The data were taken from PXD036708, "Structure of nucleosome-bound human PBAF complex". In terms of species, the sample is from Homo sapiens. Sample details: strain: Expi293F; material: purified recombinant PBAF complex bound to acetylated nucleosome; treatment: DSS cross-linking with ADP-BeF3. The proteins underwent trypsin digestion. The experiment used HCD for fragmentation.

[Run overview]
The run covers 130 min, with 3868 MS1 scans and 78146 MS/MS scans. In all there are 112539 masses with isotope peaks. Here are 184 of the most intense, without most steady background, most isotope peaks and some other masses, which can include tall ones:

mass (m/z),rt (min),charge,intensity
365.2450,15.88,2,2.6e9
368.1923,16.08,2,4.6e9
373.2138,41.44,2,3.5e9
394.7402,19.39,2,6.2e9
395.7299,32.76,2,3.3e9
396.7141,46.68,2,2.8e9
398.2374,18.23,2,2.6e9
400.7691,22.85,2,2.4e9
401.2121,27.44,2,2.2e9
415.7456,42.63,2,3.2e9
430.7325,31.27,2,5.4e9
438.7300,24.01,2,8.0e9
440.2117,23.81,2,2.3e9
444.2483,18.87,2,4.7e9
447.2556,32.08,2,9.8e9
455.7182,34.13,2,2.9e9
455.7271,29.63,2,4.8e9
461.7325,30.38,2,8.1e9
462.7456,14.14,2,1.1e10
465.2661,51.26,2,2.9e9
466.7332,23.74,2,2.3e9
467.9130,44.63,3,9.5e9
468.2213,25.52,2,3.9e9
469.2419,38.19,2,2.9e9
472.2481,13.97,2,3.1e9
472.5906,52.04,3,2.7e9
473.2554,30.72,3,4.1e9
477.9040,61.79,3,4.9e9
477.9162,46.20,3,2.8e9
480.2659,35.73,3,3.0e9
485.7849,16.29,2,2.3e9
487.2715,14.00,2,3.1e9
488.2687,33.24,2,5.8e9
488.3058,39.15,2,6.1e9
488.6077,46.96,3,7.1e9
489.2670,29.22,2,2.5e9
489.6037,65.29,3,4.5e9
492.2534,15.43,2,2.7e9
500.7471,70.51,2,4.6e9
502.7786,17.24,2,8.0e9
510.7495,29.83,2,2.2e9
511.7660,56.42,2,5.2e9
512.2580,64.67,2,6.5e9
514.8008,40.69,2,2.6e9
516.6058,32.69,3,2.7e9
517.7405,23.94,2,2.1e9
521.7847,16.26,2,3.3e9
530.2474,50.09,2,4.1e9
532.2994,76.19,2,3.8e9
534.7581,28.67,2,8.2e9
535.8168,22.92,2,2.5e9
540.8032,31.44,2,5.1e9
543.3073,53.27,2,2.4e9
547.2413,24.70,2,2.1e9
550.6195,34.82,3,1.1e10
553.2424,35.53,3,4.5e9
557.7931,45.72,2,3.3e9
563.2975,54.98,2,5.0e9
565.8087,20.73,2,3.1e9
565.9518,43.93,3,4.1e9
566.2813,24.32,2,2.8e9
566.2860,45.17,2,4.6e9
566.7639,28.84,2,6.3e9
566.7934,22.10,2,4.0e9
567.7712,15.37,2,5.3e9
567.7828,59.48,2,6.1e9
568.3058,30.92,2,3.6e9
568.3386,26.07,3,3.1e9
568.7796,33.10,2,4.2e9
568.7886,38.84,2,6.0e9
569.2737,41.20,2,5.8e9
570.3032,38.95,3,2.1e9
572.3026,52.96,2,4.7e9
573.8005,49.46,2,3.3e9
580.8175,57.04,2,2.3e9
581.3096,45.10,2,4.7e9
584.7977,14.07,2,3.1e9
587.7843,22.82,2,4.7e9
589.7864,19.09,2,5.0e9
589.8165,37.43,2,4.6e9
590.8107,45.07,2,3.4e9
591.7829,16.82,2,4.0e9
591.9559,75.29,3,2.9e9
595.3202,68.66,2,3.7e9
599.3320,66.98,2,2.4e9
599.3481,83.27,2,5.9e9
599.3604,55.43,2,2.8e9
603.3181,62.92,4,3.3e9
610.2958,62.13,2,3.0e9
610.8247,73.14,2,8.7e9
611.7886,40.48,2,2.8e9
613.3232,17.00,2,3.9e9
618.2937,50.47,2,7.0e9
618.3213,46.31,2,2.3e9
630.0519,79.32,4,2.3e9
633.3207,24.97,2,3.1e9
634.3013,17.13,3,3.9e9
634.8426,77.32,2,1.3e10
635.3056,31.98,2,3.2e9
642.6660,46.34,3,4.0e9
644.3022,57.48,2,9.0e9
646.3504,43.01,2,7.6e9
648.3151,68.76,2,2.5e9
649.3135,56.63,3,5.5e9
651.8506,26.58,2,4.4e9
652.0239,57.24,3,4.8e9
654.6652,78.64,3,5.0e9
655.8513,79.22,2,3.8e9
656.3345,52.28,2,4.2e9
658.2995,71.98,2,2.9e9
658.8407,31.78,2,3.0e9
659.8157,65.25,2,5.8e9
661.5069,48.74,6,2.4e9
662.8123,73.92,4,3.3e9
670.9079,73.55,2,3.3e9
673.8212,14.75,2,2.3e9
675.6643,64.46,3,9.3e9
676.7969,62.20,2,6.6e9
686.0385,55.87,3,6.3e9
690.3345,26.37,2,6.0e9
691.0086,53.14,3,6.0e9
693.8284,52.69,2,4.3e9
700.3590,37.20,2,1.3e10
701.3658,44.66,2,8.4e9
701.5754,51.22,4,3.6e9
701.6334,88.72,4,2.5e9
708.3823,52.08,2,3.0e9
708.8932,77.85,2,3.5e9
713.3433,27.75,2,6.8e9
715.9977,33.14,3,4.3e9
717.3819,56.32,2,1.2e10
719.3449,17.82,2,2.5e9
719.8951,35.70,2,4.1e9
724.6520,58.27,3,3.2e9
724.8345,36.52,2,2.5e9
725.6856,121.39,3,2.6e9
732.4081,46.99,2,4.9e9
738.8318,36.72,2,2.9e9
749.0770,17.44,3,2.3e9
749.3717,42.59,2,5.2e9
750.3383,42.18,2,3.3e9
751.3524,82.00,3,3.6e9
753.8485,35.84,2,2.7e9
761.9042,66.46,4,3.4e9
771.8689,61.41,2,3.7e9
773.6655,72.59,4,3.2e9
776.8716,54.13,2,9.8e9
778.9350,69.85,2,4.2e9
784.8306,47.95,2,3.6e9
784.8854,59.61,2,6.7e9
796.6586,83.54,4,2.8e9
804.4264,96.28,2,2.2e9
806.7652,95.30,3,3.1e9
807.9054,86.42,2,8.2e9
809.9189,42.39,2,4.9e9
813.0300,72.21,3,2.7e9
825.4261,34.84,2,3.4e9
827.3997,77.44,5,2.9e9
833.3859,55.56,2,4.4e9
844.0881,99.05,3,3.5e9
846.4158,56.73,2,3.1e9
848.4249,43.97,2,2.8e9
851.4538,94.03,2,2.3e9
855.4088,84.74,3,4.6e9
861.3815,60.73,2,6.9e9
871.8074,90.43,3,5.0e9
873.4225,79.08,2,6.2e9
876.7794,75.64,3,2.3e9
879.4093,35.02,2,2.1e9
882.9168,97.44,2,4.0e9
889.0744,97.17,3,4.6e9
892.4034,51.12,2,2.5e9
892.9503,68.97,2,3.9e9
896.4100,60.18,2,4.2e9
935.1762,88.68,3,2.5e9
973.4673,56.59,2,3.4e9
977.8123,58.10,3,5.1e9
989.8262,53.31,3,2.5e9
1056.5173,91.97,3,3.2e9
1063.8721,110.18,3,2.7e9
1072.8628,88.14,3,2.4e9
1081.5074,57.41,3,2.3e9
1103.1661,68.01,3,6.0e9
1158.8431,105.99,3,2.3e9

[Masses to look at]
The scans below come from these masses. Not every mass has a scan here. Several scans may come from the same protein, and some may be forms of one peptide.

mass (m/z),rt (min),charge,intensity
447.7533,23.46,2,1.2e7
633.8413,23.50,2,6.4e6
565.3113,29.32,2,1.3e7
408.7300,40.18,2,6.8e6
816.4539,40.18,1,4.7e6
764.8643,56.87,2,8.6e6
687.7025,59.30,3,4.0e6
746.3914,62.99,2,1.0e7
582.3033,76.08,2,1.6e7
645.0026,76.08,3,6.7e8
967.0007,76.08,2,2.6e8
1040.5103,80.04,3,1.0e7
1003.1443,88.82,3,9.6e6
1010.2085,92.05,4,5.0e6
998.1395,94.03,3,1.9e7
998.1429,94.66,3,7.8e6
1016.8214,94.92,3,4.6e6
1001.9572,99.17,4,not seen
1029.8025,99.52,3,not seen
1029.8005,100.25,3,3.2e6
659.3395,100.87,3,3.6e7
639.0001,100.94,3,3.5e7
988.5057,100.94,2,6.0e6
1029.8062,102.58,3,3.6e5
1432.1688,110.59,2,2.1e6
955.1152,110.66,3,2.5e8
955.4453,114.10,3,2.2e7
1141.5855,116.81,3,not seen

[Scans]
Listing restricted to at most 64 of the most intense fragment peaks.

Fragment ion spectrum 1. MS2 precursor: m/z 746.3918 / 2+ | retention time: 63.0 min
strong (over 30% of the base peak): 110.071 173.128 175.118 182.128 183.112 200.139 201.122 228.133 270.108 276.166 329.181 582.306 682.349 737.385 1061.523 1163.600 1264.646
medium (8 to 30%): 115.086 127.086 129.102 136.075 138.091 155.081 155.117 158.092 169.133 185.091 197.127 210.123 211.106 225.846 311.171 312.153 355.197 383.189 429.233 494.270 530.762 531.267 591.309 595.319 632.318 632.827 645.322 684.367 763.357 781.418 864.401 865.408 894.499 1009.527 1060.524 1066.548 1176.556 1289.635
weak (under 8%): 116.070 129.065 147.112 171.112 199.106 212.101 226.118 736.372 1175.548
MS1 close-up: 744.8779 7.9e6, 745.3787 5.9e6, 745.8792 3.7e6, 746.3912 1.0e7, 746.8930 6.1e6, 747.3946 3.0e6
First choice: QVTPGDIVSTYGVR - firm
Annotated peaks: 127.086 (int(PG-28)), 136.075 (imm(Y)), 155.081 (int(PG)), 158.092 (y1-17), 171.112 (int(TP-28)), 173.128 (int(VT-28)), 175.118 (y1), 183.112 (int(VT-18)), 199.106 (int(TP)), 200.139 (a2), 201.122 (int(VT)), 210.123 (b2-18), 211.106 (b2-17), 228.133 (b2), 270.108 (int(PGD)), 311.171 (b3-18), 312.153 (b3-17), 329.181 (b3), 355.197 (int(VTPG)), 383.189 (int(PGDI)), 494.270 (y4), 582.306 (y11^2), 595.319 (y5), 632.827 (y12^2), 682.349 (y6), 737.385 (p-18^2), 781.418 (y7), 894.499 (y8), 1009.527 (y9), 1066.548 (y10), 1163.600 (y11), 1264.646 (y12)

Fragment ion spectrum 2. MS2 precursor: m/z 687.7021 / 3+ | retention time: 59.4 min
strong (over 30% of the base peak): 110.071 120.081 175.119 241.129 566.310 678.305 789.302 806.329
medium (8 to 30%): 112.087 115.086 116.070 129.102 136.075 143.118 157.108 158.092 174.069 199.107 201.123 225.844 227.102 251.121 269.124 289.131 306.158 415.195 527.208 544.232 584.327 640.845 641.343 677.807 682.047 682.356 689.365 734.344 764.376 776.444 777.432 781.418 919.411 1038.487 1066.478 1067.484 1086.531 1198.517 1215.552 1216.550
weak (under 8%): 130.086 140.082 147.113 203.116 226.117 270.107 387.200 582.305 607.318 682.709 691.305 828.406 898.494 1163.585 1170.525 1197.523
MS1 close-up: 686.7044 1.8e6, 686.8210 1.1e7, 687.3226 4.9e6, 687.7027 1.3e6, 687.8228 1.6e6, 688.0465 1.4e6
Against scan 1, this peptide measures about 569.32 Da heavier. The peaks in common include scan 1's y1, y6, y7 and y11^2. Shifted by that mass: that scan's b3 to 898.494 (b8 here).
First choice: KELAQQVTPGDIVSTYGVR - tentative
Annotated peaks: 112.087 (imm(R-17)), 136.075 (imm(Y)), 157.108 (y1-18), 158.092 (y1-17), 175.119 (y1), 582.305 (y11^2), 640.845 (b12^2), 641.343 (b12^2 M+1), 682.356 (y6), 781.418 (y7), 898.494 (b8)

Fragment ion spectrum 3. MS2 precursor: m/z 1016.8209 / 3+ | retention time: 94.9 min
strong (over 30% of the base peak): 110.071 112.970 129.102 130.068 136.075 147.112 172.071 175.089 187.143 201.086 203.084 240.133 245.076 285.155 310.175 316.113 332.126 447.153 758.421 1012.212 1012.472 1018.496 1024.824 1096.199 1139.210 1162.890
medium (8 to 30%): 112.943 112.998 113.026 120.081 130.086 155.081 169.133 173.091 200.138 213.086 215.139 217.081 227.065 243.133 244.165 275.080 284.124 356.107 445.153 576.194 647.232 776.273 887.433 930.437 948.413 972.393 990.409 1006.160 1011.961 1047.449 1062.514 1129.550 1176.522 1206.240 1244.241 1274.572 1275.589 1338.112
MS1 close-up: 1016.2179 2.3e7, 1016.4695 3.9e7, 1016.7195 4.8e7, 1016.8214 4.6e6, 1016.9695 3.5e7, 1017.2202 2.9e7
First choice: KAM[Carbamidomethyl]GISIPSPVMENNFVDLTEDTEEPK - speculative or [Carbamidomethyl]-KAMGISIPSPVMENNFVDLTEDTEEPK - speculative or K[Carbamidomethyl]AMGISIPSPVMENNFVDLTEDTEEPK - speculative
Positional isomers that this scan does not fully resolve.
Annotated peaks, assuming the first: 120.081 (imm(F)), 129.102 (y1-18), 130.086 (y1-17), 147.112 (y1), 200.138 (b2), 244.165 (y2), 758.421 (b7), 887.433 (b16^2), 948.413 (y8), 1176.522 (y10), 1275.589 (y11)

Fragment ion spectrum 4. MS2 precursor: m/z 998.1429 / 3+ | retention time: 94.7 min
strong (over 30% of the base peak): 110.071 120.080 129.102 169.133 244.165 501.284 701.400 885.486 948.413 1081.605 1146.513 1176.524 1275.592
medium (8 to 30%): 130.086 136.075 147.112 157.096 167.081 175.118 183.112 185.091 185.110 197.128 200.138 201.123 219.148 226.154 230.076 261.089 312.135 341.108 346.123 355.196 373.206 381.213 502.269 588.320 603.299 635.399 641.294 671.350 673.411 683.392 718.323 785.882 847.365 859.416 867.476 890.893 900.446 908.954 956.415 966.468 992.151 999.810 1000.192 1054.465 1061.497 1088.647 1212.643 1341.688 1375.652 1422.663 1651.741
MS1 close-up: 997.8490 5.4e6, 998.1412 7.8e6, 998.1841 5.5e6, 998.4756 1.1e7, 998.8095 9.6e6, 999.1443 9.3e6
First choice: KAMGISIPSPVMENN[Deamidated]FVDLTEDTEEPK - tentative or KAMGISIPSPVMEN[Deamidated]NFVDLTEDTEEPK - tentative
Positional isomers that this scan does not fully resolve.
Annotated peaks, assuming the first: 120.080 (imm(F)), 129.102 (y1-18), 130.086 (y1-17), 147.112 (y1), 157.096 (int(PS-28)), 167.081 (int(PS-18)), 169.133 (int(PV-28)), 183.112 (b2-17), 185.091 (int(PS)), 197.128 (int(PV)), 200.138 (b2), 201.123 (int(IS)), 226.154 (y2-18), 230.076 (int(NN[Deamidated])), 244.165 (y2), 261.089 (int(ME)), 346.123 (int(TED)), 355.196 (y3-18), 373.206 (y3), 381.213 (int(PSPV)), 501.284 (b5), 588.320 (b6), 603.299 (y5), 641.294 (int(PSPVME)), 671.350 (b13^2), 683.392 (b7-18), 701.400 (b7), 718.323 (y6), 785.882 (b15^2), 847.365 (y7), 859.416 (b16^2), 867.476 (b9-18), 885.486 (b9), 890.893 (y15^2), 908.954 (b17^2), 948.413 (y8), 956.415 (y16^2), 966.468 (b18^2), 1054.465 (y18^2), 1061.497 (y9), 1081.605 (b11), 1146.513 (y20^2), 1176.524 (y10), 1212.643 (b12), 1275.592 (y11), 1341.688 (b13), 1422.663 (y12), 1651.741 (y14)

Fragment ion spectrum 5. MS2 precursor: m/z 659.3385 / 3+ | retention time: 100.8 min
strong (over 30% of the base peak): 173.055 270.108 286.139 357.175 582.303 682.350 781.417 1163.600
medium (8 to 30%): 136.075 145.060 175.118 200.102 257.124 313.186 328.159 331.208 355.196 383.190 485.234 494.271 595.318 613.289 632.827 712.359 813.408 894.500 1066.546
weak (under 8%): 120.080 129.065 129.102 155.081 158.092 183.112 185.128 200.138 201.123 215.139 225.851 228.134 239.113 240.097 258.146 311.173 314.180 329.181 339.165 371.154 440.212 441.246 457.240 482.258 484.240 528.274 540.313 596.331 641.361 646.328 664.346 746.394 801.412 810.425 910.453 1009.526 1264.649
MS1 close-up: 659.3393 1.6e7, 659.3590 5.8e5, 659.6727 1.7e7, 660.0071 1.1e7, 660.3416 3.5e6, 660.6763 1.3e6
Compared with scan 1, the neutral mass is about 484.22 Da heavier. Recurring here: that scan's y7, y8, y9, y10, y11, y11^2, y12 and y12^2. Shifted by that mass: that scan's b2 to 712.359 (b6 here), b3 to 813.408 (b7 here).
First choice: [Carbamyl]-ELAQQVTPGDIVSTYGVR - good
Annotated peaks: 136.075 (imm(Y)), 145.060 (a1), 155.081 (int(PG)), 158.092 (y1-17), 173.055 (b1), 175.118 (y1), 183.112 (int(VT-18)), 185.128 (int(LA)), 200.102 (int(AQ)), 200.138 (int(QV-28)), 201.123 (int(VT)), 228.134 (int(QV)), 257.124 (int(QQ)), 258.146 (a2), 270.108 (int(PGD)), 286.139 (b2), 313.186 (int(LAQ)), 314.180 (y3-17), 328.159 (int(AQQ)), 329.181 (a3), 331.208 (y3), 339.165 (b3-18), 355.196 (int(VTPG)), 357.175 (b3), 371.154 (int(TPGD)), 383.190 (int(PGDI)), 441.246 (int(LAQQ)), 457.240 (a4), 482.258 (int(PGDIV)), 485.234 (b4), 494.271 (y4), 582.303 (y11^2), 595.318 (y5), 613.289 (b5), 632.827 (y12^2), 664.346 (y6-18), 682.350 (y6), 712.359 (b6), 746.394 (y14^2), 781.417 (y7), 801.412 (y15-18^2), 810.425 (y15^2), 813.408 (b7), 894.500 (y8), 910.453 (b8), 1009.526 (y9), 1066.546 (y10), 1163.600 (y11), 1264.649 (y12)

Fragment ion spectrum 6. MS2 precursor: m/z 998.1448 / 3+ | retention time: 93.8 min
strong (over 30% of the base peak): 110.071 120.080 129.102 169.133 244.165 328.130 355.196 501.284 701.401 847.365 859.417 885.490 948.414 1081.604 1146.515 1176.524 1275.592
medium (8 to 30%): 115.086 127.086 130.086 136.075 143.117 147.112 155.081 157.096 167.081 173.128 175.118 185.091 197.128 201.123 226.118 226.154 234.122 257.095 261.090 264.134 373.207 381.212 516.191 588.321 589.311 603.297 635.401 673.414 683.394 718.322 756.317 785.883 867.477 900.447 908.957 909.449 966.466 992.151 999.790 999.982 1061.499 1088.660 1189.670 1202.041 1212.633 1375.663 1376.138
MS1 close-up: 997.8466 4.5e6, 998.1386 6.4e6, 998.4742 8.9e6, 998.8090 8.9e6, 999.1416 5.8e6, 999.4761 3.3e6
First choice: KAMGISIPSPVMEN[Deamidated]NFVDLTEDTEEPK - tentative or KAMGISIPSPVMENN[Deamidated]FVDLTEDTEEPK - speculative
Positional isomers that this scan does not fully resolve.
Annotated peaks, assuming the first: 120.080 (imm(F)), 129.102 (y1-18), 130.086 (y1-17), 147.112 (y1), 157.096 (int(PS-28)), 167.081 (int(PS-18)), 169.133 (int(PV-28)), 173.128 (int(IS-28)), 185.091 (int(PS)), 197.128 (int(PV)), 201.123 (int(IS)), 226.154 (y2-18), 244.165 (y2), 261.090 (int(ME)), 355.196 (y3-18), 373.207 (y3), 381.212 (int(PSPV)), 501.284 (b5), 588.321 (b6), 603.297 (y5), 683.394 (b7-18), 701.401 (b7), 718.322 (y6), 785.883 (b15^2), 847.365 (y7), 859.417 (b16^2), 867.477 (b9-18), 885.490 (b9), 908.957 (b17^2), 948.414 (y8), 966.466 (b18^2), 1061.499 (y9), 1081.604 (b11), 1146.515 (y20^2), 1176.524 (y10), 1275.592 (y11)

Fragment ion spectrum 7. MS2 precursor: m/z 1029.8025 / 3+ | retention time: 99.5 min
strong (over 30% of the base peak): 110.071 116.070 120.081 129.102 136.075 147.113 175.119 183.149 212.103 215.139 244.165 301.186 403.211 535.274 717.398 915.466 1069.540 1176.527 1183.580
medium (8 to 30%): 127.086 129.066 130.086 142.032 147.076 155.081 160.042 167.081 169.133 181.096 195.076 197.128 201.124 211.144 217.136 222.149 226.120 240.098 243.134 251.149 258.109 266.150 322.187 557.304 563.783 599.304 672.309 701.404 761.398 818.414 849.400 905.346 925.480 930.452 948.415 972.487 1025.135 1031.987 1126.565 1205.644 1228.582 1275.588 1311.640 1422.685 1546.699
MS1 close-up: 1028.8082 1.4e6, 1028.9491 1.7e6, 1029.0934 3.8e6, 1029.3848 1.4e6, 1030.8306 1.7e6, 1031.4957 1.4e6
First choice: KAMGISIPS[Phospho]PVM[Oxidation]ENNFVDLTEDTEEPK - tentative or KAM[Oxidation]GISIPS[Phospho]PVMENNFVDLTEDTEEPK - speculative
Positional isomers that this scan does not fully resolve.
Annotated peaks, assuming the first: 120.081 (imm(F)), 129.102 (y1-18), 130.086 (y1-17), 147.113 (y1), 244.165 (y2), 251.149 (b5^2), 701.404 (b7), 948.415 (y8), 1176.527 (y10), 1275.588 (y11), 1422.685 (y12)

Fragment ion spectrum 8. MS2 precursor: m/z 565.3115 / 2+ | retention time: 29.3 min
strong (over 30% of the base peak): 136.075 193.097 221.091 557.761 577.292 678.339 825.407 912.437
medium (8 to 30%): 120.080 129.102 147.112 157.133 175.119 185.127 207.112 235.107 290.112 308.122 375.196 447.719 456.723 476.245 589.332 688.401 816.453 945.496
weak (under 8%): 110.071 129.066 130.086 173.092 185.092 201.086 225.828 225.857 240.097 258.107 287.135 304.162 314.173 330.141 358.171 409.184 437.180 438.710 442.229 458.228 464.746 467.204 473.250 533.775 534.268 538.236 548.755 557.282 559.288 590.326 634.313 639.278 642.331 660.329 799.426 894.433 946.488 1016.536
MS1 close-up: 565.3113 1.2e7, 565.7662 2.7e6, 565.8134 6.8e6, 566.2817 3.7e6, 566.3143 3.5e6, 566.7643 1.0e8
First choice: LAEQVTNNLK - good
Annotated peaks: 129.102 (y1-18), 130.086 (y1-17), 147.112 (y1), 157.133 (a2), 185.127 (b2), 314.173 (b3), 442.229 (b4), 464.746 (y8-17^2), 473.250 (y8^2), 589.332 (y5), 688.401 (y6), 799.426 (y7-17), 816.453 (y7), 945.496 (y8), 1016.536 (y9)

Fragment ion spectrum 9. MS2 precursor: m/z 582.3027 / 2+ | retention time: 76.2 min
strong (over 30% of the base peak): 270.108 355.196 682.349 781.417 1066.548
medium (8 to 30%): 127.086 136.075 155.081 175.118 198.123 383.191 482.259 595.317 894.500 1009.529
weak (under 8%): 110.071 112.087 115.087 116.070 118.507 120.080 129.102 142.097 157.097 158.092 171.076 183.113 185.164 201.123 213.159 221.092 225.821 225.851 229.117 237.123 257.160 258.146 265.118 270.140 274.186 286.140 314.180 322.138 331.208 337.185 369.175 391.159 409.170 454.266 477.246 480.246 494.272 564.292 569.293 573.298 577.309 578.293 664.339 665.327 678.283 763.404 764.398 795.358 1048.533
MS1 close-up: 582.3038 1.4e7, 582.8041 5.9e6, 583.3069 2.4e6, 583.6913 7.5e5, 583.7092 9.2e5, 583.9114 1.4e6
Compared with scan 1, the neutral mass is about 328.18 Da lighter. Shared peaks include scan 1's y1, y4, y5, y6, y7, y8, y9 and y10.
First choice: PGDIVSTYGVR - firm
Annotated peaks: 112.087 (imm(R-17)), 127.086 (a2), 129.102 (int(GV-28)), 136.075 (imm(Y)), 155.081 (b2), 157.097 (int(GV)), 158.092 (y1-17), 175.118 (y1), 185.164 (int(IV-28)), 201.123 (int(DI-28)), 213.159 (int(IV)), 221.092 (int(YG)), 229.117 (int(DI)), 237.123 (int(TY-28)), 257.160 (y2-17), 265.118 (int(TY)), 270.108 (b3), 274.186 (y2), 286.140 (int(GDI)), 314.180 (y3-17), 322.138 (int(TYG)), 331.208 (y3), 355.196 (a4), 383.191 (b4), 409.170 (int(STYG)), 454.266 (a5), 477.246 (y4-17), 482.259 (b5), 494.272 (y4), 569.293 (b6), 573.298 (p-18^2), 577.309 (y5-18), 578.293 (y5-17), 595.317 (y5), 664.339 (y6-18), 665.327 (y6-17), 682.349 (y6), 763.404 (y7-18), 764.398 (y7-17), 781.417 (y7), 894.500 (y8), 1009.529 (y9), 1048.533 (y10-18), 1066.548 (y10)

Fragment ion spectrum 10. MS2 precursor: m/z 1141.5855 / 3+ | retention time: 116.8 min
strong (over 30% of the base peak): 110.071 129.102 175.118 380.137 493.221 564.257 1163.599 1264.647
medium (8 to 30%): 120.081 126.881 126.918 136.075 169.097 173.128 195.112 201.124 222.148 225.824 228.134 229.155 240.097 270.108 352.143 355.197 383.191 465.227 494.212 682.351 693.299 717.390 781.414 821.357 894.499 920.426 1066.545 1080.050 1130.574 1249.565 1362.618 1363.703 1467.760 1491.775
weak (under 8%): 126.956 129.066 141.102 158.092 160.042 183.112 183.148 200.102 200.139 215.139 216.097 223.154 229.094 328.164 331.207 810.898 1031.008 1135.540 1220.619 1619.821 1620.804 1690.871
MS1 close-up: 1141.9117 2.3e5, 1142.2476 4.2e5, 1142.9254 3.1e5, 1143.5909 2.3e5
First choice: EMHLAE[Dehydrated]QVTNNLKELAQQVTPGDIVSTYGVR - tentative or E[Dehydrated]MHLAEQVTNNLKELAQQVTPGDIVSTYGVR - speculative or EMHLAEQVT[Dehydrated]NNLKELAQQVTPGDIVSTYGVR - speculative
Positional isomers that this scan does not fully resolve.
Annotated peaks, assuming the first: 110.071 (imm(H)), 136.075 (imm(Y)), 158.092 (y1-17), 173.128 (int(VT-28)), 175.118 (y1), 183.112 (int(VT-18)), 200.102 (int(AQ)), 200.139 (int(QV-28)), 201.124 (int(VT)), 216.097 (int(TN)), 228.134 (int(QV)), 229.094 (int(NN)), 240.097 (int(E[Dehydrated]Q)), 270.108 (int(PGD)), 331.207 (y3), 355.197 (int(VTPG)), 380.137 (b3-18), 383.191 (int(PGDI)), 493.221 (b4-18), 564.257 (b5-18), 682.351 (y6), 693.299 (b6), 781.414 (y7), 821.357 (b7), 894.499 (y8), 920.426 (b8), 1066.545 (y10), 1080.050 (b19^2), 1130.574 (b20^2), 1163.599 (y11), 1249.565 (b11), 1264.647 (y12), 1363.703 (y13), 1491.775 (y14), 1619.821 (y15), 1690.871 (y16)

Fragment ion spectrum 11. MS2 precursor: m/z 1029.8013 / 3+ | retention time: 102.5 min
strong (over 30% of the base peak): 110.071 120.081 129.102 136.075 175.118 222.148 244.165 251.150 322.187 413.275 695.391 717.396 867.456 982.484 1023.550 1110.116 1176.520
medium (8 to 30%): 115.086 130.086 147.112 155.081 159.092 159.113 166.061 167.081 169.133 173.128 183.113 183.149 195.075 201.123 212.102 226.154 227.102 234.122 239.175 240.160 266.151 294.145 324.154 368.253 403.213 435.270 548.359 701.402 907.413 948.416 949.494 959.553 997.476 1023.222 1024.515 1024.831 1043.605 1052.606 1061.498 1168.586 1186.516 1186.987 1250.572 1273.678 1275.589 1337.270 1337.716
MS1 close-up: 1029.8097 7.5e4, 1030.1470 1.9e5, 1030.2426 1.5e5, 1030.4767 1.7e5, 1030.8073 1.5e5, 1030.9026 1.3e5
First choice: KAM[Oxidation]GISIPS[Phospho]PVMENNFVDLTEDTEEPK - tentative or KAMGISIPS[Phospho]PVM[Oxidation]ENNFVDLTEDTEEPK - speculative
Positional isomers that this scan does not fully resolve.
Annotated peaks, assuming the first: 120.081 (imm(F)), 129.102 (y1-18), 130.086 (y1-17), 147.112 (y1), 183.113 (b2-17), 226.154 (y2-18), 244.165 (y2), 294.145 (b6-17^2), 717.396 (b7), 948.416 (y8), 1061.498 (y9), 1176.520 (y10), 1275.589 (y11)

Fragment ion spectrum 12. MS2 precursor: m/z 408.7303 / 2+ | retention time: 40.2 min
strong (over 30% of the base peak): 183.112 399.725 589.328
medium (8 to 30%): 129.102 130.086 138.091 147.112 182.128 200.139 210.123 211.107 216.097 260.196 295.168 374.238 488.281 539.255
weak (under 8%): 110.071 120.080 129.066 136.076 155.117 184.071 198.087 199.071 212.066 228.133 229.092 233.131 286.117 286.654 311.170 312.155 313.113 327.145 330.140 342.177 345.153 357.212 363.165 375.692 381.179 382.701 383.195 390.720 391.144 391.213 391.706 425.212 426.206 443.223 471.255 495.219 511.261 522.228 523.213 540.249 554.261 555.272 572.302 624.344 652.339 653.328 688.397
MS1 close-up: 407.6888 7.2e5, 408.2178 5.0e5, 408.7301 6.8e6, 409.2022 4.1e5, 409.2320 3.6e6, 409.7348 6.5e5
Compared with scan 8, this peptide measures about 313.16 Da lighter. Shared peaks include that scan's y1, y5 and y6.
First choice: QVTNNLK - firm
Annotated peaks: 129.102 (y1-18), 130.086 (y1-17), 147.112 (y1), 198.087 (int(TN-18)), 200.139 (a2), 210.123 (b2-18), 211.107 (b2-17), 216.097 (int(TN)), 228.133 (b2), 229.092 (int(NN)), 260.196 (y2), 286.654 (y5-17^2), 295.168 (y5^2), 311.170 (b3-18), 312.155 (b3-17), 330.140 (int(TNN)), 342.177 (int(NNL)), 357.212 (y3-17), 374.238 (y3), 399.725 (p-18^2), 425.212 (b4-18), 443.223 (b4), 471.255 (y4-17), 488.281 (y4), 539.255 (b5-18), 572.302 (y5-17), 589.328 (y5), 652.339 (b6-18), 653.328 (b6-17), 688.397 (y6)

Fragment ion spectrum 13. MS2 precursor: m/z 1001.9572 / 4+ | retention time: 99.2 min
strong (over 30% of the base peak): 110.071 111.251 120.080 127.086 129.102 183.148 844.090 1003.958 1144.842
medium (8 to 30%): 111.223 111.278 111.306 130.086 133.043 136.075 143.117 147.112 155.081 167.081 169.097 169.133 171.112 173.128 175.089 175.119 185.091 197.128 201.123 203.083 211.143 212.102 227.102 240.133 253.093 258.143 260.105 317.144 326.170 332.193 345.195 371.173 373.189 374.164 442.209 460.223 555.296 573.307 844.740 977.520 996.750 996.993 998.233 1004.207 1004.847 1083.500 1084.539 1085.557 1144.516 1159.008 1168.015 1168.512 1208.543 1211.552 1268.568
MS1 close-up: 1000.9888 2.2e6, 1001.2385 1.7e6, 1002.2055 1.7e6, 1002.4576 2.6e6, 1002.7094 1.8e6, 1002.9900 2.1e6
First choice: AMGISIPSPVMEN[Ammonia-loss]NFVDLTEDTEEPKKTDVAEC[Carbamidomethyl]GPGGS - speculative or AMGISIPSPVMENN[Ammonia-loss]FVDLTEDTEEPKKTDVAEC[Carbamidomethyl]GPGGS - speculative
Positional isomers that this scan does not fully resolve.
Annotated peaks, assuming the first: 120.080 (imm(F)), 133.043 (imm(C(cam))), 175.089 (a2), 203.083 (b2), 212.102 (int(GPG)), 240.133 (int(GIS-18)), 258.143 (int(GIS)), 260.105 (b3), 317.144 (y4), 345.195 (a4), 373.189 (b4), 374.164 (y5), 442.209 (b5-18), 460.223 (b5), 555.296 (b6-18), 573.307 (b6), 1084.539 (b11), 1144.842 (y32^3), 1159.008 (y22-18^2), 1168.015 (y22^2), 1168.512 (y22^2 M+1), 1208.543 (y23-18^2), 1211.552 (y34^3)

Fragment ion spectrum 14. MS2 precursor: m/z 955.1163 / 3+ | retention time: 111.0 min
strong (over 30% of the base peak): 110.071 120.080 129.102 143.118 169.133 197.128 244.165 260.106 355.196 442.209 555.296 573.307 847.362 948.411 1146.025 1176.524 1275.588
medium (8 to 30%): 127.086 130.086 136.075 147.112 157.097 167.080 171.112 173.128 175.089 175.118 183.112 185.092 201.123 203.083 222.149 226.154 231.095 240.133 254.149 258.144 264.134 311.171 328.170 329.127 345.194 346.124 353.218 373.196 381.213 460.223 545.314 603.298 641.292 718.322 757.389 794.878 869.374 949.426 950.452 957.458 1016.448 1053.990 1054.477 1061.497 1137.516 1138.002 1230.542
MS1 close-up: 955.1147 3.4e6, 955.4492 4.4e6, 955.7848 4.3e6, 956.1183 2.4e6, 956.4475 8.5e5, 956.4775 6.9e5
First choice: AMGISIPSPVMENNFVDLTEDTEEPK - firm
Annotated peaks: 120.080 (imm(F)), 129.102 (y1-18), 130.086 (y1-17), 143.118 (int(GI-28)), 147.112 (y1), 157.097 (int(PS-28)), 167.080 (int(PS-18)), 169.133 (int(PV-28)), 171.112 (int(GI)), 173.128 (int(IS-28)), 175.089 (a2), 183.112 (int(IS-18)), 185.092 (int(PS)), 197.128 (int(PV)), 201.123 (int(IS)), 203.083 (b2), 226.154 (y2-18), 231.095 (int(TE)), 240.133 (int(GIS-18)), 244.165 (y2), 258.144 (int(GIS)), 260.106 (b3), 328.170 (int(PVM)), 346.124 (int(TED)), 355.196 (y3-18), 381.213 (int(PSPV)), 442.209 (b5-18), 460.223 (b5), 545.314 (a6), 555.296 (b6-18), 573.307 (b6), 603.298 (y5), 641.292 (int(PSPVME)), 718.322 (y6), 757.389 (b8), 847.362 (y7), 948.411 (y8), 949.426 (p-17^3), 1053.990 (y18^2), 1061.497 (y9), 1137.516 (y20-17^2), 1146.025 (y20^2), 1176.524 (y10), 1275.588 (y11)

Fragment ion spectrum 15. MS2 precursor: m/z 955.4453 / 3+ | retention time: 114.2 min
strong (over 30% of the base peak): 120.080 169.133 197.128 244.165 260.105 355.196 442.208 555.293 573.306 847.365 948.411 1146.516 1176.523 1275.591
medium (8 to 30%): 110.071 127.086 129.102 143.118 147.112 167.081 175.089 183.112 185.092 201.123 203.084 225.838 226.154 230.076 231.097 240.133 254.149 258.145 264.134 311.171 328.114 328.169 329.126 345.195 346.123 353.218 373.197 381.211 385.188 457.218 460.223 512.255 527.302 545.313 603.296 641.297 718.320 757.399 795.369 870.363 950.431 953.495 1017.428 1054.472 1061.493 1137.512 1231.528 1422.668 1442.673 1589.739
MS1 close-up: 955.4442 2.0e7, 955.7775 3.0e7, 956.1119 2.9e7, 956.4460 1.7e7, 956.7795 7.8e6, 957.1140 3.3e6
Against scan 14, this peptide measures about 0.99 Da heavier. Shared peaks include scan 14's y2, y5, y6, y7, y8, y9, y10 and y11. Moved by the same mass, divided by the ion's charge: that scan's y18^2 to 1054.472, y20^2 to 1146.516.
First choice: AMGISIPSPVMEN[Deamidated]NFVDLTEDTEEPK - tentative or AMGISIPSPVMENN[Deamidated]FVDLTEDTEEPK - tentative
Positional isomers that this scan does not fully resolve.
Annotated peaks, assuming the first: 120.080 (imm(F)), 129.102 (y1-18), 147.112 (y1), 167.081 (int(PS-18)), 169.133 (int(PV-28)), 175.089 (a2), 183.112 (int(IS-18)), 185.092 (int(PS)), 197.128 (int(PV)), 201.123 (int(IS)), 203.084 (b2), 226.154 (y2-18), 230.076 (int(N[Deamidated]N)), 231.097 (int(TE)), 240.133 (int(GIS-18)), 244.165 (y2), 258.145 (int(GIS)), 260.105 (b3), 328.114 (int(TED-18)), 328.169 (int(PVM)), 345.195 (a4), 346.123 (int(TED)), 355.196 (y3-18), 373.197 (b4), 381.211 (int(PSPV)), 442.208 (b5-18), 460.223 (b5), 512.255 (int(PSPVM)), 545.313 (a6), 555.293 (b6-18), 573.306 (b6), 603.296 (y5), 641.297 (int(PSPVME)), 718.320 (y6), 757.399 (b8), 847.365 (y7), 948.411 (y8), 953.495 (b10), 1054.472 (y18^2), 1061.493 (y9), 1137.512 (y20-18^2), 1146.516 (y20^2), 1176.523 (y10), 1275.591 (y11), 1422.668 (y12), 1442.673 (b14), 1589.739 (b15)

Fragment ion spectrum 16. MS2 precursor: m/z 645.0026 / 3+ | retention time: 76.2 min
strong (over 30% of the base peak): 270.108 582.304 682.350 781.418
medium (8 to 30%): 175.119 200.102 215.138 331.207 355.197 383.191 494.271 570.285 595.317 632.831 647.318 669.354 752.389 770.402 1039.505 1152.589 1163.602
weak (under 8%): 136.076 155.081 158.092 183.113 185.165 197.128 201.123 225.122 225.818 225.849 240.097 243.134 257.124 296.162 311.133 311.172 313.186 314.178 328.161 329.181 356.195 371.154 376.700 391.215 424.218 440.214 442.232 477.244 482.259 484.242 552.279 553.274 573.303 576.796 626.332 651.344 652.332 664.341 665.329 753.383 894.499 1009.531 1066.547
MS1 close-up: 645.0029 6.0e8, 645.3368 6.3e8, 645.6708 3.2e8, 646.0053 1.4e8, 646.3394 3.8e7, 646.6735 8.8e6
Relative to scan 5, the neutral mass is about 43.01 Da lighter. Recurring here: scan 5's y6, y7, y8, y9, y10, y11, y11^2 and y12^2. Shifted by that mass: scan 5's b2 to 243.134, b4 to 442.232, b5 to 570.285, b6 to 669.354, b7 to 770.402.
First choice: ELAQQVTPGDIVSTYGVR - firm
Annotated peaks: 136.076 (imm(Y)), 155.081 (int(PG)), 158.092 (y1-17), 175.119 (y1), 183.113 (int(VT-18)), 200.102 (int(AQ)), 201.123 (int(VT)), 215.138 (a2), 225.122 (b2-18), 243.134 (b2), 257.124 (int(QQ)), 270.108 (int(PGD)), 296.162 (b3-18), 311.172 (int(QVT-18)), 313.186 (int(LAQ)), 314.178 (y3-17), 328.161 (int(AQQ)), 329.181 (int(QVT)), 331.207 (y3), 355.197 (int(VTPG)), 371.154 (int(TPGD)), 383.191 (int(PGDI)), 391.215 (y7^2), 424.218 (b4-18), 442.232 (b4), 477.244 (y4-17), 482.259 (int(PGDIV)), 494.271 (y4), 552.279 (b5-18), 570.285 (b5), 573.303 (y11-18^2), 582.304 (y11^2), 595.317 (y5), 632.831 (y12^2), 651.344 (b6-18), 652.332 (b6-17), 664.341 (y6-18), 665.329 (y6-17), 669.354 (b6), 682.350 (y6), 752.389 (b7-18), 753.383 (b7-17), 770.402 (b7), 781.418 (y7), 894.499 (y8), 1009.531 (y9), 1039.505 (b10), 1066.547 (y10), 1152.589 (b11), 1163.602 (y11)

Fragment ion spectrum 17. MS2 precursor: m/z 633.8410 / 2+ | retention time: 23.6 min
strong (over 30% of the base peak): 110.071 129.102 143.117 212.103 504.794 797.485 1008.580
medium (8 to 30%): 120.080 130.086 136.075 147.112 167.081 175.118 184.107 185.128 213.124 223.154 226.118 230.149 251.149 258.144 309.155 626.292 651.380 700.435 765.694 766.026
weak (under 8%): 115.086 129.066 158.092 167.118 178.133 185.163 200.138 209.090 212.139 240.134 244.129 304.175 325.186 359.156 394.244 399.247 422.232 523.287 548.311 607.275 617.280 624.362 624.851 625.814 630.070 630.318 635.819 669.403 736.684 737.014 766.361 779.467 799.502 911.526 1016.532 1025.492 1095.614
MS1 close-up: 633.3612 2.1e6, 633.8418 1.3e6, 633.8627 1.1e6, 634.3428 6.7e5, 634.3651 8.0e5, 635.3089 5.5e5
First choice: HLAEQVTNNLK - speculative
Annotated peaks: 110.071 (imm(H)), 129.102 (y1-18), 130.086 (y1-17), 147.112 (y1), 223.154 (a2), 251.149 (b2), 304.175 (b3-18), 1016.532 (y9)

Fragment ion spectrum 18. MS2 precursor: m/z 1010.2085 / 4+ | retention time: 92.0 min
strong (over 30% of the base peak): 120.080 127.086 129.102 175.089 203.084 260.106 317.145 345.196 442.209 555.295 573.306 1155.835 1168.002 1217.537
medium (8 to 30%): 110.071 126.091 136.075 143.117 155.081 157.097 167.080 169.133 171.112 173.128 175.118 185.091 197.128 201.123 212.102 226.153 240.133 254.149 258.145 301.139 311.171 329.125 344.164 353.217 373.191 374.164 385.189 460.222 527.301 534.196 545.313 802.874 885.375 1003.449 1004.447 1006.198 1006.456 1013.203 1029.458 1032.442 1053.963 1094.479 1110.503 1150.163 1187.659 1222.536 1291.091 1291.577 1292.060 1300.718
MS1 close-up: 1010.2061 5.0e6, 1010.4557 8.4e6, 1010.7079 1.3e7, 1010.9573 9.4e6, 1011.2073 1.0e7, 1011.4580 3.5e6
Against scan 14, this peptide measures about 1174.48 Da heavier. Shared peaks include that scan's b2, b3, b5 and b6.
First choice: AMGISIPSPVM[Oxidation]ENNFVDLTEDTEEPKKTDVAEC[Carbamidomethyl]GPGGS - good
Annotated peaks: 120.080 (imm(F)), 127.086 (int(GP-28)), 143.117 (int(GI-28)), 155.081 (int(GP)), 157.097 (int(PS-28)), 167.080 (int(PS-18)), 169.133 (int(PV-28)), 171.112 (int(GI)), 173.128 (int(IS-28)), 175.089 (a2), 185.091 (int(PS)), 197.128 (int(PV)), 201.123 (int(IS)), 203.084 (b2), 212.102 (int(GPG)), 226.153 (int(PK)), 240.133 (int(GIS-18)), 258.145 (int(GIS)), 260.106 (b3), 317.145 (y4), 344.164 (int(PVM[Oxidation])), 345.196 (a4), 373.191 (b4), 374.164 (y5), 442.209 (b5-18), 460.222 (b5), 534.196 (y6), 545.313 (a6), 555.295 (b6-18), 573.306 (b6), 1003.449 (y19^2), 1053.963 (y20^2), 1094.479 (y30^3), 1110.503 (y21^2), 1155.835 (y32^3), 1168.002 (y22^2), 1217.537 (y23^2), 1222.536 (y34^3), 1291.091 (y24^2)

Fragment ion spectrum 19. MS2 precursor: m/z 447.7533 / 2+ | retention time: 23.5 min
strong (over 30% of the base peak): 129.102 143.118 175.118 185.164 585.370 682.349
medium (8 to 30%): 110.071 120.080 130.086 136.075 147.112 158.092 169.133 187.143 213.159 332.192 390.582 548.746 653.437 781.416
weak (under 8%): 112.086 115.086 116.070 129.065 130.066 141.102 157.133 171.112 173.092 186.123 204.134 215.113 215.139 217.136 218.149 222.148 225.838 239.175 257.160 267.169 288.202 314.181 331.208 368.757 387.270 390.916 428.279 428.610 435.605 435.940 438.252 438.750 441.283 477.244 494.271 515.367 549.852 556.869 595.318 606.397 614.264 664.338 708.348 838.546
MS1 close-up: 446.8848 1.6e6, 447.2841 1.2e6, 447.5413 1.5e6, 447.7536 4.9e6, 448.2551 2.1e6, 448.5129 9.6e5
Against scan 9, this peptide measures about 269.10 Da lighter. Recurring here: scan 9's y1, y3, y4, y5, y6 and y7. Shifted by that mass: scan 9's b5 to 213.159 (b2 here).
First choice: IVSTYGVR - firm
Annotated peaks: 112.086 (imm(R-17)), 136.075 (imm(Y)), 158.092 (y1-17), 175.118 (y1), 185.164 (a2), 213.159 (b2), 257.160 (y2-17), 314.181 (y3-17), 331.208 (y3), 438.750 (p-18^2), 477.244 (y4-17), 494.271 (y4), 595.318 (y5), 664.338 (y6-18), 682.349 (y6), 781.416 (y7)

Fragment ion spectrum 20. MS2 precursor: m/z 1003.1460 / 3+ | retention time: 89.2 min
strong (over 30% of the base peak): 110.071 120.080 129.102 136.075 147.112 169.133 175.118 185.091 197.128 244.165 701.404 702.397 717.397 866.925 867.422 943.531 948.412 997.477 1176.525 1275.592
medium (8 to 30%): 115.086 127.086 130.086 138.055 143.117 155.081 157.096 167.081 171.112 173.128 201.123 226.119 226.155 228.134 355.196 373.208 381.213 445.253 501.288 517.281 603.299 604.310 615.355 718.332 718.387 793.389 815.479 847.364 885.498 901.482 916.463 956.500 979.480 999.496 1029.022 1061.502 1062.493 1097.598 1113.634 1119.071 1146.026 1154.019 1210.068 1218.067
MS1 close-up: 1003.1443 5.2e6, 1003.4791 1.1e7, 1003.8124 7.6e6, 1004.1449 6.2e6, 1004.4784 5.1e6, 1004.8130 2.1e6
Against scan 14, this peptide measures about 144.09 Da heavier. The peaks in common include scan 14's y5, y6, y7, y8, y9, y10, y11 and y20^2. Shifted by that mass: that scan's b5 to 604.310 (b6 here), b6 to 717.397 (b7 here), b8 to 901.482 (b9 here).
First choice: KAM[Oxidation]GISIPSPVMENNFVDLTEDTEEPK - firm
Annotated peaks: 120.080 (imm(F)), 129.102 (y1-18), 130.086 (y1-17), 143.117 (int(GI-28)), 147.112 (y1), 157.096 (int(PS-28)), 167.081 (int(PS-18)), 169.133 (int(PV-28)), 171.112 (int(GI)), 173.128 (int(IS-28)), 185.091 (int(PS)), 197.128 (int(PV)), 201.123 (int(IS)), 226.155 (y2-18), 244.165 (y2), 355.196 (y3-18), 373.208 (y3), 381.213 (int(PSPV)), 517.281 (b5), 603.299 (y5), 604.310 (b6), 717.397 (b7), 718.332 (y6), 793.389 (b15^2), 847.364 (y7), 866.925 (b16^2), 867.422 (b16^2 M+1), 901.482 (b9), 916.463 (b17^2), 948.412 (y8), 997.477 (p-17^3), 1061.502 (y9), 1097.598 (b11), 1146.026 (y20^2), 1176.525 (y10), 1275.592 (y11)

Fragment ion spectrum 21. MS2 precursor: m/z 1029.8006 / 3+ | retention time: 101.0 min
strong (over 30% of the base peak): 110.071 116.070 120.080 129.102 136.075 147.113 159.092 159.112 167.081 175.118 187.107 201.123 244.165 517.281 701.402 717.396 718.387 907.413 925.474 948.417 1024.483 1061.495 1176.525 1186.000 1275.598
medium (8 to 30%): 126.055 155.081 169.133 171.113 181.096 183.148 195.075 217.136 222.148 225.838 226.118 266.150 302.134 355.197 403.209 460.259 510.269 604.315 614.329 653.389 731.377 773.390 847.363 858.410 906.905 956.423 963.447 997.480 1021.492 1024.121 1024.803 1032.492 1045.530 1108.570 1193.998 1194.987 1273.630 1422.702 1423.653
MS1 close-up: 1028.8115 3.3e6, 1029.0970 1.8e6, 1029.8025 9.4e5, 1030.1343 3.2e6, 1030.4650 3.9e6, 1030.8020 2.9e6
Relative to scan 20, the neutral mass is about 79.96 Da heavier. Shared peaks include that scan's b7, y1, y2, y7, y8, y9, y10 and y11. Shifted by that mass, divided by the ion's charge: scan 20's b16^2 to 906.905, b17^2 to 956.423, y20^2 to 1186.000.
First choice: KAM[Oxidation]GISIPS[Phospho]PVMENNFVDLTEDTEEPK - fair
Annotated peaks: 120.080 (imm(F)), 129.102 (y1-18), 147.113 (y1), 187.107 (y3^2), 244.165 (y2), 355.197 (y3-18), 517.281 (b5), 604.315 (b6), 717.396 (b7), 847.363 (y7), 906.905 (b16^2), 907.413 (b16^2 M+1), 948.417 (y8), 956.423 (b17^2), 963.447 (b9-18), 1021.492 (b19-98^2), 1024.121 (p-17^3), 1061.495 (y9), 1176.525 (y10), 1186.000 (y20^2), 1275.598 (y11)

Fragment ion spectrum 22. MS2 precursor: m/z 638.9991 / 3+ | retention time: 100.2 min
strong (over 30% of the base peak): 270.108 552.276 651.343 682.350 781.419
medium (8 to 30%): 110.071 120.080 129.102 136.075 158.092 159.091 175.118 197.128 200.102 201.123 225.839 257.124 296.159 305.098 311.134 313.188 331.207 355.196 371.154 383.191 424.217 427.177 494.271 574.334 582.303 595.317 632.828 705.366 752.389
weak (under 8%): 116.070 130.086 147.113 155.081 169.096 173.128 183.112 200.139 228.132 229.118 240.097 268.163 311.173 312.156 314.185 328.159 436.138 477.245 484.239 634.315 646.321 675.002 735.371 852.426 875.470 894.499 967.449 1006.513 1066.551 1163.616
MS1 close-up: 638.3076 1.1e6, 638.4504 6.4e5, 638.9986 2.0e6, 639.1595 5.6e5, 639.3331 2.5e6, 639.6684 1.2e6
Compared with scan 16, this peptide measures about 18.01 Da lighter. Shared peaks include scan 16's y4, y5, y6, y7, y8, y10, y11^2 and y12^2. Shifted by that mass: scan 16's b4 to 424.217, b5 to 552.276, b6 to 651.343, b7 to 752.389.
First choice: [Glu->pyro-Glu]-ELAQQVTPGDIVSTYGVR - fair
Annotated peaks: 136.075 (imm(Y)), 155.081 (int(PG)), 158.092 (y1-17), 173.128 (int(VT-28)), 175.118 (y1), 183.112 (int(VT-18)), 197.128 (a2), 200.102 (int(AQ)), 200.139 (int(QV-28)), 201.123 (int(VT)), 228.132 (int(QV)), 229.118 (int(DI)), 257.124 (int(QQ)), 268.163 (a3), 270.108 (int(PGD)), 296.159 (b3), 313.188 (int(LAQ)), 328.159 (int(AQQ)), 331.207 (y3), 355.196 (int(VTPG)), 371.154 (int(TPGD)), 383.191 (int(PGDI)), 424.217 (b4), 477.245 (y4-17), 494.271 (y4), 552.276 (b5), 582.303 (y11^2), 595.317 (y5), 632.828 (y12^2), 634.315 (b6-17), 651.343 (b6), 682.350 (y6), 735.371 (b7-17), 752.389 (b7), 781.419 (y7), 894.499 (y8), 1066.551 (y10)

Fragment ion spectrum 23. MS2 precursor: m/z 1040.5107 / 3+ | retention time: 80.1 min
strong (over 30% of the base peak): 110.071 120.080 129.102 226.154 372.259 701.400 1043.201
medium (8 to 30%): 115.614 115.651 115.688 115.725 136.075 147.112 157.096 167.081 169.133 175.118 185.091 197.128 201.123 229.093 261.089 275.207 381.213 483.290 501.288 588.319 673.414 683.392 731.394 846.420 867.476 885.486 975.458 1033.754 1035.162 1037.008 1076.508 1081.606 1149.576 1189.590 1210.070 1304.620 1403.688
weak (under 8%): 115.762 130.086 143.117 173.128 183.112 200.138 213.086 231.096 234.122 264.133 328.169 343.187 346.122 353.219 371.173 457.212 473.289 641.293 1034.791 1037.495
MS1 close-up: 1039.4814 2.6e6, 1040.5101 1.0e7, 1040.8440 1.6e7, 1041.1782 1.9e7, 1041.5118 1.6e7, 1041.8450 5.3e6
First choice: KAMGISIPSPVMENNFVDLTEDTEEPKK - firm
Annotated peaks: 120.080 (imm(F)), 129.102 (y1-18), 130.086 (y1-17), 147.112 (y1), 183.112 (b2-17), 200.138 (b2), 275.207 (y2), 328.169 (int(PVM)), 346.122 (int(TED)), 371.173 (b4-17), 372.259 (y3), 381.213 (int(PSPV)), 457.212 (int(PVME)), 473.289 (a5), 483.290 (y4-18), 501.288 (b5), 588.319 (b6), 641.293 (int(PSPVME)), 683.392 (b7-18), 701.400 (b7), 731.394 (y6), 846.420 (y7), 867.476 (b9-18), 885.486 (b9), 975.458 (y8), 1076.508 (y9), 1081.606 (b11), 1189.590 (y10), 1210.070 (y21^2), 1304.620 (y11), 1403.688 (y12)

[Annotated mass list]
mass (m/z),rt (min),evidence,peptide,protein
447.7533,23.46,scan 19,IVSTYGVR,BRD7
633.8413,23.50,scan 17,HLAEQVTNNLK (only a guess),"BRD7, if the peptide is right"
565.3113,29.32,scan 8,LAEQVTNNLK,BRD7
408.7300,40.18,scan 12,QVTNNLK,BRD7
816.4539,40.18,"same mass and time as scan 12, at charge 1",QVTNNLK,BRD7
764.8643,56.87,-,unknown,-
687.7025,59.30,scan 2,KELAQQVTPGDIVSTYGVR (uncertain),"BRD7, if the peptide is right"
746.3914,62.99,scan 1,QVTPGDIVSTYGVR,BRD7
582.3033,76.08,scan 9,PGDIVSTYGVR,BRD7
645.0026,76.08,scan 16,ELAQQVTPGDIVSTYGVR,BRD7
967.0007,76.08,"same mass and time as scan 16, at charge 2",ELAQQVTPGDIVSTYGVR,BRD7
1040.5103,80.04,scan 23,KAMGISIPSPVMENNFVDLTEDTEEPKK,BRD7
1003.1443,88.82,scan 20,KAM[Oxidation]GISIPSPVMENNFVDLTEDTEEPK,BRD7
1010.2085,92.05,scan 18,AMGISIPSPVM[Oxidation]ENNFVDLTEDTEEPKKTDVAEC[Carbamidomethyl]GPGGS,BRD7
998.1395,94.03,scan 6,KAMGISIPSPVMEN[Deamidated]NFVDLTEDTEEPK (site uncertain),BRD7
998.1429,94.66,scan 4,KAMGISIPSPVMENN[Deamidated]FVDLTEDTEEPK (site uncertain),BRD7
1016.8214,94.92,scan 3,KAM[Carbamidomethyl]GISIPSPVMENNFVDLTEDTEEPK (only a guess),"BRD7, if the peptide is right"
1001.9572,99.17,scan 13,AMGISIPSPVMEN[Ammonia-loss]NFVDLTEDTEEPKKTDVAEC[Carbamidomethyl]GPGGS (only a guess),"BRD7, if the peptide is right"
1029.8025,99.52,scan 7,KAMGISIPS[Phospho]PVM[Oxidation]ENNFVDLTEDTEEPK (only a guess),"BRD7, if the peptide is right"
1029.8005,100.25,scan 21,KAM[Oxidation]GISIPS[Phospho]PVMENNFVDLTEDTEEPK (uncertain),"BRD7, if the peptide is right"
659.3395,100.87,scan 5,[Carbamyl]-ELAQQVTPGDIVSTYGVR,BRD7
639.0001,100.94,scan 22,[Glu->pyro-Glu]-ELAQQVTPGDIVSTYGVR (uncertain),"BRD7, if the peptide is right"
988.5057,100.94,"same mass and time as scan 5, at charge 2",[Carbamyl]-ELAQQVTPGDIVSTYGVR,BRD7
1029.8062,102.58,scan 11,KAM[Oxidation]GISIPS[Phospho]PVMENNFVDLTEDTEEPK (site uncertain),BRD7
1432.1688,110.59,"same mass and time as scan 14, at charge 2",AMGISIPSPVMENNFVDLTEDTEEPK,BRD7
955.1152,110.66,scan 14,AMGISIPSPVMENNFVDLTEDTEEPK,BRD7
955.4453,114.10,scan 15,AMGISIPSPVMEN[Deamidated]NFVDLTEDTEEPK (site uncertain),BRD7
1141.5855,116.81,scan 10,EMHLAE[Dehydrated]QVTNNLKELAQQVTPGDIVSTYGVR (only a guess),"BRD7, if the peptide is right"

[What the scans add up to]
- Scans 1, 4, 5, 6, 8, 9, 11, 12, 14, 15, 16, 18, 19, 20 and 23: 10 peptides of Bromodomain-containing protein 7 (BRD7, Q9NPI1). These scans cover residues 585-651 of its 651 residues. Scans 2, 3, 7, 10, 13, 17, 21 and 22 may belong here too.